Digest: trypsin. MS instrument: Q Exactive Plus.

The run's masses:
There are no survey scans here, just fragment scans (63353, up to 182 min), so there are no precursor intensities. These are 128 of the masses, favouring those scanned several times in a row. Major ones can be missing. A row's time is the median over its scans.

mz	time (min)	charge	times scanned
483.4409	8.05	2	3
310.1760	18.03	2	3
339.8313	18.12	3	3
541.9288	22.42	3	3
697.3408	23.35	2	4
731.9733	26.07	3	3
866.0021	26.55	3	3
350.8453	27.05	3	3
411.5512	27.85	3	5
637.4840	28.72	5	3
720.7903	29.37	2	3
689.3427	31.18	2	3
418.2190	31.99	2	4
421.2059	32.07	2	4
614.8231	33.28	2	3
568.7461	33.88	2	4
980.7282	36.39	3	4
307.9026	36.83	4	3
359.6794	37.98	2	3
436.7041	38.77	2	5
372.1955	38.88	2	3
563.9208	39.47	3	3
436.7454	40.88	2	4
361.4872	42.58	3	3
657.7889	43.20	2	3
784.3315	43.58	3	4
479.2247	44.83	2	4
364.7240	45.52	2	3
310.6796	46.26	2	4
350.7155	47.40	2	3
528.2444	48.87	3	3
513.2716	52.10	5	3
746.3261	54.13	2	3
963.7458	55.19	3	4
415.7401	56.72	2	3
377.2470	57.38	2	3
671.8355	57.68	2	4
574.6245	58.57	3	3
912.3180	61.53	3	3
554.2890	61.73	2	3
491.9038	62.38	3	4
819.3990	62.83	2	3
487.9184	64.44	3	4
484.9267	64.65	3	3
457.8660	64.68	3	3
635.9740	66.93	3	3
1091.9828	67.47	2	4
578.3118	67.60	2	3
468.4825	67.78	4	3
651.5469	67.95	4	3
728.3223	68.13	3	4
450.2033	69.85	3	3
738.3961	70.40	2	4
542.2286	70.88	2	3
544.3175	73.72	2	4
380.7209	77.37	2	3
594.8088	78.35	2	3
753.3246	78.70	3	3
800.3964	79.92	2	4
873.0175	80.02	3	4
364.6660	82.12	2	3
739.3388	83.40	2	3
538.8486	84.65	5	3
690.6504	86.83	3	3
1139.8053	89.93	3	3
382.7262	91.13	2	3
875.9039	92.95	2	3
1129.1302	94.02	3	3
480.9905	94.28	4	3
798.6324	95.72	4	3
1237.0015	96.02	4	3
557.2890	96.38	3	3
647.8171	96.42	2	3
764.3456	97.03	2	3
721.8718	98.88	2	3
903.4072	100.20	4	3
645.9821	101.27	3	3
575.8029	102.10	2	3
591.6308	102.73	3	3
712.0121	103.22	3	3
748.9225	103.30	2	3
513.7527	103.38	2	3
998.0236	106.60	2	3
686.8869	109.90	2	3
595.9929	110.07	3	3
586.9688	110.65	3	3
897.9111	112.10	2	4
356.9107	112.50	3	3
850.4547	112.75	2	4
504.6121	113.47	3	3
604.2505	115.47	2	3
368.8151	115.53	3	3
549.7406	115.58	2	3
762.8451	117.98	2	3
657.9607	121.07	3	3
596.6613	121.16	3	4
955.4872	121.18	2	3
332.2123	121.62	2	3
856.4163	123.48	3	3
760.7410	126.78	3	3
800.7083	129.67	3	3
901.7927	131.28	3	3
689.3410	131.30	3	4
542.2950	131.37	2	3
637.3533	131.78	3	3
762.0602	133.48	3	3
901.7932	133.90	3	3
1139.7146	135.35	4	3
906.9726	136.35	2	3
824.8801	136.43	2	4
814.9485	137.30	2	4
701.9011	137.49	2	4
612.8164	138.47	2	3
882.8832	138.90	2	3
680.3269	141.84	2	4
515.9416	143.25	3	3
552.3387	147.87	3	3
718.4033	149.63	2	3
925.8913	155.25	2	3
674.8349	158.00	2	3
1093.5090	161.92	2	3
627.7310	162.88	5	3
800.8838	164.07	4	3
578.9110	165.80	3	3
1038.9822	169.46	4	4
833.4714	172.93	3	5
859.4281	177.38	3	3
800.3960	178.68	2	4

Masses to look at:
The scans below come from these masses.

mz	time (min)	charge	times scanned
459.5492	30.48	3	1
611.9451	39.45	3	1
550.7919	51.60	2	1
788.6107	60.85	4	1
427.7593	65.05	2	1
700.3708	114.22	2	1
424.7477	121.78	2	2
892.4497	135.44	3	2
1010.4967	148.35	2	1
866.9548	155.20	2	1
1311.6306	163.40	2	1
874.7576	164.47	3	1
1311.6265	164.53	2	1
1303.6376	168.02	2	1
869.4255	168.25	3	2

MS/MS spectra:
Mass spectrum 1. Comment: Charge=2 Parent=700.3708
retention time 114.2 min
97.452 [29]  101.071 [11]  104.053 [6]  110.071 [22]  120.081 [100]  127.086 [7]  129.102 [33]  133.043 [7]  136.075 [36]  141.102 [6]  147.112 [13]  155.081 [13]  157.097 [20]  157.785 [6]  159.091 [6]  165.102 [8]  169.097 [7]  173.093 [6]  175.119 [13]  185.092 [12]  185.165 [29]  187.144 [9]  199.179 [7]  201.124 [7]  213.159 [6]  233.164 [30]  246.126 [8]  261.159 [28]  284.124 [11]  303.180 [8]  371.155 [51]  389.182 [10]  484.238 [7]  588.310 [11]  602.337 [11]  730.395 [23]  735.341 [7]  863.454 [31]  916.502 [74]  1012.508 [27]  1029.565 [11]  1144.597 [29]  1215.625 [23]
Ranking:
* SPADISVQWLQR [99%]
Fragment annotation: 916.50 = y7, 371.16 = b4, 1144.60 = y9, 730.40 = y5, 1215.63 = y10, 157.10 = a2, 175.12 = y1, 185.09 = b2, 284.12 = int PAD, 101.07 = Imm-Q, 1029.57 = y8, 602.34 = y4, 303.18 = y2, 484.24 = b5, 159.09 = Imm-W

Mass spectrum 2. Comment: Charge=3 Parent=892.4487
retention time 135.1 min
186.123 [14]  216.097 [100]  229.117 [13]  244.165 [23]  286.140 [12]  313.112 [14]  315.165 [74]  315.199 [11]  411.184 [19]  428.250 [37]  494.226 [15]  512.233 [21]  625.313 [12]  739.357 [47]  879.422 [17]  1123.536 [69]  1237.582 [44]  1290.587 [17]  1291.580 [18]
Ranking:
* SQVIINASPPSETINPFSDNTFAPK isolated at M+1 [80%]
* SQVIIN(deam)ASPPSETINPFSDNTFAPK [10%]
The extra dalton could be deamidation or an isotope peak.
Fragment annotation (first sequence): 216.10 = b2, 315.17 = b3, 1123.54 = y10, 1237.58 = y11, 428.25 = b4, 244.17 = y2, 512.23 = int PPSET, 411.18 = int PPSE, 879.42 = y8, 625.31 = int PPSETI, 315.20 = y3

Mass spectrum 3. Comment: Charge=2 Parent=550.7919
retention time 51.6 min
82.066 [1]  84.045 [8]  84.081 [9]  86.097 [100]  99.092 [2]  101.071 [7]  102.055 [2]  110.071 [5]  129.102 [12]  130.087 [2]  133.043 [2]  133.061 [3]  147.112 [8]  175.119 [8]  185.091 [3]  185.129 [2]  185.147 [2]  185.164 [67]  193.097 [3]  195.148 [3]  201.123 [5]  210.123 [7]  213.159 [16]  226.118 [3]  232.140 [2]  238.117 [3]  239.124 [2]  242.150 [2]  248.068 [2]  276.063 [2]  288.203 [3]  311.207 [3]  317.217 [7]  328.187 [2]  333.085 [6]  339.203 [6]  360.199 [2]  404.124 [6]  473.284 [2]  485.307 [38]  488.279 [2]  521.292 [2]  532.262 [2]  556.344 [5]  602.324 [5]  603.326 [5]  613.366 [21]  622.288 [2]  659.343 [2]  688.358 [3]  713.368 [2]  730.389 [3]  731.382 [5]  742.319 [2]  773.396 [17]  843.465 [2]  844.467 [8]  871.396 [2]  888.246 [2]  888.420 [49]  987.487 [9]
Ranking:
* IVDC(cam)GAPAGLK [99%]
Fragment annotation: 86.10 = Imm-L/I, 185.16 = a2, 888.42 = y9, 485.31 = y5, 613.37 = y7, 773.40 = y8, 213.16 = b2, 129.10 = y1-H2O, 84.08 = Imm-K-NH3, 987.49 = y10, 147.11 = y1, 317.22 = y3, 404.12 = int DC(cam)GA, 333.09 = int DC(cam)G, 339.20 = int PAGL, 556.34 = y6, 226.12 = int GAP, 195.15 = b2-H2O, 248.07 = int DC(cam)-CO, 871.40 = y9-NH3, 242.15 = int AGL, 276.06 = int DC(cam), 328.19 = b3, 133.04 = Imm-C(cam), 130.09 = y1-NH3

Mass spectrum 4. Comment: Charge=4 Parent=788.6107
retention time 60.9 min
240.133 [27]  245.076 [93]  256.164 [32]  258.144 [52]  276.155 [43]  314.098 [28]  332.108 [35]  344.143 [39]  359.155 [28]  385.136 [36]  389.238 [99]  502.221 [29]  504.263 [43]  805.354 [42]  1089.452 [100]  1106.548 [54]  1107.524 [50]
Ranking:
* VDESAVEERENVNDSENKSN(deam)NSSIDIEK [15%]
* VDESAVEERENVN(deam)DSENKSNNSSIDIEK [10%]
* VDESAVEERENVNDSENKSNN(deam)SSIDIEK [10%]
* VDESAVEEREN(deam)VNDSENKSNNSSIDIEK [10%]
Fragment annotation (first sequence): 389.24 = y3, 245.08 = int DE, 258.14 = y2-H2O, 1107.52 = y10, 276.16 = y2, 504.26 = y4, 344.14 = b3, 332.11 = int DES, 502.22 = b5, 314.10 = int DES-H2O

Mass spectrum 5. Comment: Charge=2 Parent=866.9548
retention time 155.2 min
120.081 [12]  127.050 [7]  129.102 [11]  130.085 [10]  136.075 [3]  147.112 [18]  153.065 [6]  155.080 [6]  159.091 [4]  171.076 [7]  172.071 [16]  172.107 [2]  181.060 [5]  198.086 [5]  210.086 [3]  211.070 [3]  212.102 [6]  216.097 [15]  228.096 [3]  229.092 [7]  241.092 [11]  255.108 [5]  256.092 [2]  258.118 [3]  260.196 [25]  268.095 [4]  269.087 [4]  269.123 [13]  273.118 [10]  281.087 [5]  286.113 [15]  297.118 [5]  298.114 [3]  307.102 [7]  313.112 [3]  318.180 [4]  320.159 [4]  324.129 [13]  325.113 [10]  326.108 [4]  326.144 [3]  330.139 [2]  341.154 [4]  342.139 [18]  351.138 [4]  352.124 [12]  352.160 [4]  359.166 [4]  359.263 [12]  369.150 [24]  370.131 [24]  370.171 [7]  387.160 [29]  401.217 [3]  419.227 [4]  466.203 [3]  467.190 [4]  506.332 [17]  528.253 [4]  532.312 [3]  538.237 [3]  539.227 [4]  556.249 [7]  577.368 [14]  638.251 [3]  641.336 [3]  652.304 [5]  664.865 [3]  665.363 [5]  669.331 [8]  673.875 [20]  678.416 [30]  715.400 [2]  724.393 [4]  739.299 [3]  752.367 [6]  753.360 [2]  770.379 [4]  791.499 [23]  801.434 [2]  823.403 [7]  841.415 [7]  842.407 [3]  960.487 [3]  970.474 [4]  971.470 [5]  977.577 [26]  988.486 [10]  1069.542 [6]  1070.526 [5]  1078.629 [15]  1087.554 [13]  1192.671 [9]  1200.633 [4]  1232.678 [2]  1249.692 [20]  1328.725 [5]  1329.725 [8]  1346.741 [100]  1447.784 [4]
Ranking:
* GGGNTPGNTWLTAFVLK [99%]
Fragment annotation: 1346.74 = y12, 678.42 = y6, 387.16 = b5, 977.58 = y8, 260.20 = y2, 369.15 = b5-H2O, 370.13 = b5-NH3, 791.50 = y7, 1249.69 = y11, 673.88 = y12(2+), 147.11 = y1, 506.33 = y4, 172.07 = b3, 1078.63 = y9, 216.10 = int NT, 286.11 = b4, 577.37 = y5, 269.12 = int PGN, 359.26 = y3, 120.08 = Imm-F, 129.10 = y1-H2O, 273.12 = int GNT, 130.09 = y1-NH3, 1192.67 = y10, 669.33 = int PGNTWL, 1329.73 = y12-NH3, 556.25 = int PGNTW, 229.09 = int GGN, 370.17 = int GNTP, 155.08 = int PG, 198.09 = int NT-H2O, 665.36 = y12-NH3(2+), 1328.73 = y12-H2O, 255.11 = int GNT-H2O, 1447.78 = y13, 467.19 = b6-NH3, 320.16 = int TAF, 359.17 = a5, 159.09 = Imm-W, 269.09 = b4-NH3, 419.23 = int TAFV, 318.18 = int AFV, 724.39 = y13(2+), 664.87 = y12-H2O(2+), 638.25 = b8-NH3, 401.22 = int TWL, 739.30 = b9-NH3, 466.20 = b6-H2O, 258.12 = a4, 330.14 = int GGNT

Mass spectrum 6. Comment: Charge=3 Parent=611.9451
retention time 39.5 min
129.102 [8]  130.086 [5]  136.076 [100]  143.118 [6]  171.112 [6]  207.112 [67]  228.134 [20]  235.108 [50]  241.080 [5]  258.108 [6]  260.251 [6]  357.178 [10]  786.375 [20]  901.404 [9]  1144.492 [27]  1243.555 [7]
Ranking:
* YAVQEVDQDHEQGTSK [90%]
Fragment annotation: 136.08 = Imm-Y, 207.11 = a2, 235.11 = b2, 1144.49 = y10, 786.38 = y7, 228.13 = int VQ, 357.18 = int VQE, 901.40 = y8, 129.10 = y1-H2O, 1243.56 = y11, 143.12 = int AV-CO, 258.11 = int QE, 171.11 = int AV, 130.09 = y1-NH3

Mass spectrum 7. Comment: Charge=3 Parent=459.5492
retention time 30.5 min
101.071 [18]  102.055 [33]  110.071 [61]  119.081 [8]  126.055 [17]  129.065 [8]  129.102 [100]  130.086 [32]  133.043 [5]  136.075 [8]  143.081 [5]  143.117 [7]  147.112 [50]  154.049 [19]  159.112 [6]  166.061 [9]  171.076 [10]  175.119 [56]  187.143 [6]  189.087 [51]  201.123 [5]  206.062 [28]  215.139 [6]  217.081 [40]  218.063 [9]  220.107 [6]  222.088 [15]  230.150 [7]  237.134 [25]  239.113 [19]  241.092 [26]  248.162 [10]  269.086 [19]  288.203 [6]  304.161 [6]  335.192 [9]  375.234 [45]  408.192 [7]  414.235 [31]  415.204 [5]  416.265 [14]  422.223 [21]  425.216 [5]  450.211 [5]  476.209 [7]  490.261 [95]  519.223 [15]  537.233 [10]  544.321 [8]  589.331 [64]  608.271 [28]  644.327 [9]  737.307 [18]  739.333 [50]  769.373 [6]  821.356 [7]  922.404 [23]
Ranking:
* KLDGPEEAEC(cam)TK [99%]
Fragment annotation: 129.10 = y1-H2O, 147.11 = y1, 102.06 = Imm-E, 130.09 = y1-NH3, 414.24 = b4, 608.27 = y5, 737.31 = y6, 519.22 = y4-H2O, 537.23 = y4, 248.16 = y2, 408.19 = y3, 230.15 = y2-H2O, 769.37 = b7, 133.04 = Imm-C(cam)

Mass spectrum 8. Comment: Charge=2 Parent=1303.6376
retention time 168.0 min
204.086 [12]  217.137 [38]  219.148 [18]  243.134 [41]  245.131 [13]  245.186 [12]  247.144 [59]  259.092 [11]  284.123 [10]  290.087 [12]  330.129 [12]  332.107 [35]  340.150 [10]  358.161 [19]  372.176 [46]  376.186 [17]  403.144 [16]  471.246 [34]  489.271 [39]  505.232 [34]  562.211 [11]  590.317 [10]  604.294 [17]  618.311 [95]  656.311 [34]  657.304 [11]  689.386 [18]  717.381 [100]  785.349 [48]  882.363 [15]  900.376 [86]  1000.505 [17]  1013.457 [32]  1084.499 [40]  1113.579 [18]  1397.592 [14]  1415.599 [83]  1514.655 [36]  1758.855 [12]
Ranking:
* FVIEEVPGELMQEDLATDDVMLL [90%]
Fragment annotation: 717.38 = b6, 618.31 = b5, 247.14 = b2, 372.18 = int IEE, 489.27 = b4, 332.11 = int TDD, 471.25 = int VIEE, 656.31 = int PGELMQ, 358.16 = int EEV, 1113.58 = b10, 689.39 = a6, 219.15 = a2, 1000.51 = b9, 403.14 = int ATDD, 245.19 = y2, 330.13 = int DDV, 340.15 = int EEV-H2O, 590.32 = y5, 284.12 = int PGE

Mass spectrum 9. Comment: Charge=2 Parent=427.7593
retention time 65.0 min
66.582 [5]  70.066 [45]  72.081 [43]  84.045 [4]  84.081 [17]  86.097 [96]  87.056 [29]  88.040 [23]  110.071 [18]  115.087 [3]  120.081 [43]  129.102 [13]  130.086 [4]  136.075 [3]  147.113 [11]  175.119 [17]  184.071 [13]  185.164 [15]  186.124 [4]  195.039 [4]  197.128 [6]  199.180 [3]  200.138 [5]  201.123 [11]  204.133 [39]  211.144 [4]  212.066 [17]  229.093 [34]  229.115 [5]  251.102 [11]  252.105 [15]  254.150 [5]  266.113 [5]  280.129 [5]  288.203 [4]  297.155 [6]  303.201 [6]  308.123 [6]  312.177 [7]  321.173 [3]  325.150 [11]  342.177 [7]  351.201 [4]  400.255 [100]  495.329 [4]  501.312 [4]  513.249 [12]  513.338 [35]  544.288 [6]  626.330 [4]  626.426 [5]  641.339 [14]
Ranking:
* NNLLPVGK [99%]
Fragment annotation: 400.26 = y4, 86.10 = Imm-L/I, 70.07 = Imm-P, 72.08 = Imm-V, 204.13 = y2, 513.34 = y5, 229.09 = b2, 87.06 = a1, 212.07 = b2-NH3, 84.08 = Imm-K-NH3, 129.10 = y1-H2O, 325.15 = b3-NH3, 147.11 = y1, 342.18 = b3, 303.20 = y3, 197.13 = int PV, 626.43 = y6, 254.15 = int PVG, 211.14 = int LP, 186.12 = y2-H2O, 130.09 = y1-NH3

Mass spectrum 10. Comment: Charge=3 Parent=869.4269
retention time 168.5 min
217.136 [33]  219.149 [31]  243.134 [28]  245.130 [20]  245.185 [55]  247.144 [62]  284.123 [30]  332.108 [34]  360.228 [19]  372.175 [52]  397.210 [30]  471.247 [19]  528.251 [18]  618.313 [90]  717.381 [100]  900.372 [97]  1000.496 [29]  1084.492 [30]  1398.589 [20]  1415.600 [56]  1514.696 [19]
Same neutral mass as scan 8, at another charge. Recurring here: that scan's b2, b5, b6, b9 and y2.
Ranking:
* FVIEEVPGELMQEDLATDDVMLL [90%]
Fragment annotation: 717.38 = b6, 618.31 = b5, 247.14 = b2, 245.19 = y2, 372.18 = int IEE, 332.11 = int TDD, 217.14 = int LM-CO, 219.15 = a2, 284.12 = int PGE, 397.21 = int PGEL, 1000.50 = b9, 243.13 = int IE, 245.13 = int LM, 471.25 = int VIEE, 360.23 = b3, 528.25 = int PGELM

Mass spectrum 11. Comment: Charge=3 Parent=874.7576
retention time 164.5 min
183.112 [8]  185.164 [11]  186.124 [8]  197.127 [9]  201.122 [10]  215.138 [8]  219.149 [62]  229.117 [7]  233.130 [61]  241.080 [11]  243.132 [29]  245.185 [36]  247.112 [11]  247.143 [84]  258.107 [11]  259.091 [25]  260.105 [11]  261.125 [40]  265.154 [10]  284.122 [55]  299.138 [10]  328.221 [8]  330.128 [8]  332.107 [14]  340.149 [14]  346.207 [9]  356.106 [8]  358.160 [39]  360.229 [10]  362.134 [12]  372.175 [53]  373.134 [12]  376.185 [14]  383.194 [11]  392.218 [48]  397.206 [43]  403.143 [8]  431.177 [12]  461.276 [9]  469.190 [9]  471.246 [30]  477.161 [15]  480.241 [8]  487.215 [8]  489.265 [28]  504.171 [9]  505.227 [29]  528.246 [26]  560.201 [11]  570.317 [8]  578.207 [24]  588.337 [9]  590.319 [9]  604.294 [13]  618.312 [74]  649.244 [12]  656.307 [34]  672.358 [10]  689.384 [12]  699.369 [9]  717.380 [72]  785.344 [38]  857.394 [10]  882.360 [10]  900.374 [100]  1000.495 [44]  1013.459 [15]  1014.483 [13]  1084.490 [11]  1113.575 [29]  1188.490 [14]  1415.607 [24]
Relative to scan 8, this peptide measures about 15.99 Da heavier. Recurring here: that scan's b2, b4, b5, b6, b9, b10 and y2.
Ranking:
* FVIEEVPGELMQEDLATDDVM(ox)LL [75%]
* FVIEEVPGELM(ox)QEDLATDDVMLL [15%]
The doubt is over which residue is modified.
Fragment annotation (first sequence): 247.14 = b2, 618.31 = b5, 717.38 = b6, 219.15 = a2, 284.12 = int PGE, 372.18 = int IEE, 392.22 = y3, 1000.50 = b9, 397.21 = int PGEL, 358.16 = int EEV, 245.19 = y2, 656.31 = int PGELMQ, 471.25 = int VIEE, 1113.58 = b10, 489.27 = b4, 528.25 = int PGELM, 477.16 = int DDVM(ox), 340.15 = int EEV-H2O, 332.11 = int TDD, 689.38 = a6, 373.13 = int QED, 431.18 = int TDDV, 362.13 = int DVM(ox), 383.19 = int EVPG, 360.23 = b3, 699.37 = b6-H2O, 461.28 = a4, 590.32 = a5, 504.17 = int MQED, 403.14 = int ATDD, 330.13 = int DDV, 328.22 = y3-CH4SO

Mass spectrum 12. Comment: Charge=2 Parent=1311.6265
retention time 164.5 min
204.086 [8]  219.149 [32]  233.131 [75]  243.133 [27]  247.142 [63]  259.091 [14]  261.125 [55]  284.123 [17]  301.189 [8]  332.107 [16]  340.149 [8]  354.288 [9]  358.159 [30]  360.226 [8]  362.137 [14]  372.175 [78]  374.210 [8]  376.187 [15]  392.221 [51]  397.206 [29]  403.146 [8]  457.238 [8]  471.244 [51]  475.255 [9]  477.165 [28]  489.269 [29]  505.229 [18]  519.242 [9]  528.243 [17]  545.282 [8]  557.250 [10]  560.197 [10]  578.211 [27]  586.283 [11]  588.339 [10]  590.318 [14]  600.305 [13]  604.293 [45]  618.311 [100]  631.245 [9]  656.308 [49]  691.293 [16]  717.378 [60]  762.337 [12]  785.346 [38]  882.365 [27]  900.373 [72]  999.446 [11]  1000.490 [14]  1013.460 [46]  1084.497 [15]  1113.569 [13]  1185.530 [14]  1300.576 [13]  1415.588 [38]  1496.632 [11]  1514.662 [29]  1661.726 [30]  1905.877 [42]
Against scan 8, this peptide measures about 15.98 Da heavier. Shared peaks include that scan's b2, b4, b5, b6, b9 and b10.
Ranking:
* FVIEEVPGELMQEDLATDDVM(ox)LL [85%]
* FVIEEVPGELM(ox)QEDLATDDVMLL [5%]
The doubt is over which residue is modified.
Fragment annotation (first sequence): 618.31 = b5, 372.18 = int IEE, 247.14 = b2, 717.38 = b6, 471.24 = int VIEE, 392.22 = y3, 656.31 = int PGELMQ, 1905.88 = y17, 219.15 = a2, 358.16 = int EEV, 397.21 = int PGEL, 489.27 = b4, 477.17 = int DDVM(ox), 528.24 = int PGELM, 284.12 = int PGE, 332.11 = int TDD, 590.32 = a5, 1000.49 = b9, 362.14 = int DVM(ox), 1113.57 = b10, 600.31 = b5-H2O, 374.21 = y3-H2O, 360.23 = b3, 403.15 = int ATDD, 340.15 = int EEV-H2O

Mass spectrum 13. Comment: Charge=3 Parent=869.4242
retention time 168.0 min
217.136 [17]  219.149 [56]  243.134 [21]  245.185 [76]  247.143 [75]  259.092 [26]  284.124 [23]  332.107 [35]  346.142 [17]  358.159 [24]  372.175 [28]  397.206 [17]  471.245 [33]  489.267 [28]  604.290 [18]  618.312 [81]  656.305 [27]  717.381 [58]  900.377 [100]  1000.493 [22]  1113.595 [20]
Same precursor as scan 10. The peaks in common include scan 10's b2, b5, b6, b9 and y2.
Ranking:
* FVIEEVPGELMQEDLATDDVMLL [90%]
Fragment annotation: 618.31 = b5, 245.19 = y2, 247.14 = b2, 717.38 = b6, 219.15 = a2, 332.11 = int TDD, 471.25 = int VIEE, 372.18 = int IEE, 489.27 = b4, 656.31 = int PGELMQ, 259.09 = int EE, 358.16 = int EEV, 284.12 = int PGE, 1000.49 = b9, 243.13 = int IE, 397.21 = int PGEL, 346.14 = int DVM

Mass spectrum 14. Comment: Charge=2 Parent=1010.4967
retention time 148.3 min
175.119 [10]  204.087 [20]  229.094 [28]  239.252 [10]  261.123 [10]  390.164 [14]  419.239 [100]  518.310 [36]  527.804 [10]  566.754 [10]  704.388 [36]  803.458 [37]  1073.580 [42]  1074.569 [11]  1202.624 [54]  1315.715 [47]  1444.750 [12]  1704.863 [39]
Ranking:
* NNSPYEIENGVVWVPFR [99%]
Fragment annotation: 419.24 = y3, 1202.62 = y10, 1315.72 = y11, 1073.58 = y9, 1704.86 = y14, 803.46 = y6, 704.39 = y5, 518.31 = y4, 229.09 = b2, 390.16 = int PYE, 1444.75 = y12, 261.12 = int PY, 175.12 = y1

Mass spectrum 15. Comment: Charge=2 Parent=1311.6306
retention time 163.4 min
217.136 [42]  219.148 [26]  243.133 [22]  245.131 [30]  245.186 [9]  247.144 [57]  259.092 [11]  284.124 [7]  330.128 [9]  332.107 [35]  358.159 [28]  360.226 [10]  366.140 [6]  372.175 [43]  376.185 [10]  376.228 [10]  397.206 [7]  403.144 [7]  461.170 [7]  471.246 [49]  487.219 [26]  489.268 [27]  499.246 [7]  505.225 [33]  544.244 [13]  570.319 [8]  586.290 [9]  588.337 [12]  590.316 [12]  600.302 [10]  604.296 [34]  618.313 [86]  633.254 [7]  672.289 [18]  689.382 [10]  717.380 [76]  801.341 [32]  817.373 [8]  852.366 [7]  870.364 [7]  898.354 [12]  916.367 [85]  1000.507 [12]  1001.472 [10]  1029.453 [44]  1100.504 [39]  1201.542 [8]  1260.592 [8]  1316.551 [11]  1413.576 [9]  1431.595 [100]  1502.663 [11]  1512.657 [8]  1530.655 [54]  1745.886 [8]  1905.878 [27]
Same precursor as scan 12. A modification may sit on another residue here, which would move the fragments between the two sites. The peaks in common include that scan's b2, b3, b4, b5, b6, b9 and y17.
Ranking:
* FVIEEVPGELM(ox)QEDLATDDVMLL [85%]
Fragment annotation: 618.31 = b5, 717.38 = b6, 247.14 = b2, 471.25 = int VIEE, 372.18 = int IEE, 332.11 = int TDD, 358.16 = int EEV, 1905.88 = y17, 489.27 = b4, 219.15 = a2, 544.24 = int PGELM(ox), 590.32 = y5, 1000.51 = b9, 689.38 = a6, 360.23 = b3, 376.23 = y3, 600.30 = b5-H2O, 330.13 = int DDV, 245.19 = y2, 284.12 = int PGE, 403.14 = int ATDD, 461.17 = int DDVM, 397.21 = int PGEL

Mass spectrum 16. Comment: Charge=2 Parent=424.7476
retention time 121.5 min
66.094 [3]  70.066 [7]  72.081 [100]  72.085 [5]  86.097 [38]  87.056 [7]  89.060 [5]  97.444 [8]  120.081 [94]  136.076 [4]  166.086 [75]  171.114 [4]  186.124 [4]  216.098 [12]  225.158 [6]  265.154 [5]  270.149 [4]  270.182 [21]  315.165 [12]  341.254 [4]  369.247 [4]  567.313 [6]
Ranking:
* LGVVTNVF [98%]
Fragment annotation: 72.08 = Imm-V, 120.08 = Imm-F, 166.09 = y1, 86.10 = Imm-L/I, 270.18 = b3, 315.17 = int VTN, 216.10 = int TN, 87.06 = Imm-N, 567.31 = b6-NH3, 265.15 = y2, 171.11 = b2, 341.25 = a4, 369.25 = b4

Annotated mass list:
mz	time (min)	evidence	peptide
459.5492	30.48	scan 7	KLDGPEEAEC(cam)TK
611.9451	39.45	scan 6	YAVQEVDQDHEQGTSK
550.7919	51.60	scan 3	IVDC(cam)GAPAGLK
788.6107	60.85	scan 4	VDESAVEERENVNDSENKSN(deam)NSSIDIEK (only a guess)
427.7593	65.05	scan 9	NNLLPVGK
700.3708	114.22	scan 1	SPADISVQWLQR
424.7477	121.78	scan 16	LGVVTNVF
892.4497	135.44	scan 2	SQVIINASPPSETINPFSDNTFAPK isolated at M+1 (uncertain)
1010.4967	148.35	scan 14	NNSPYEIENGVVWVPFR
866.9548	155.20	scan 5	GGGNTPGNTWLTAFVLK
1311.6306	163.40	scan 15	FVIEEVPGELM(ox)QEDLATDDVMLL
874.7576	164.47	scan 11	FVIEEVPGELMQEDLATDDVM(ox)LL (site uncertain)
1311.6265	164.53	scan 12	FVIEEVPGELMQEDLATDDVM(ox)LL (site uncertain)
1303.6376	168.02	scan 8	FVIEEVPGELMQEDLATDDVMLL
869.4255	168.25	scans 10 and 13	FVIEEVPGELMQEDLATDDVMLL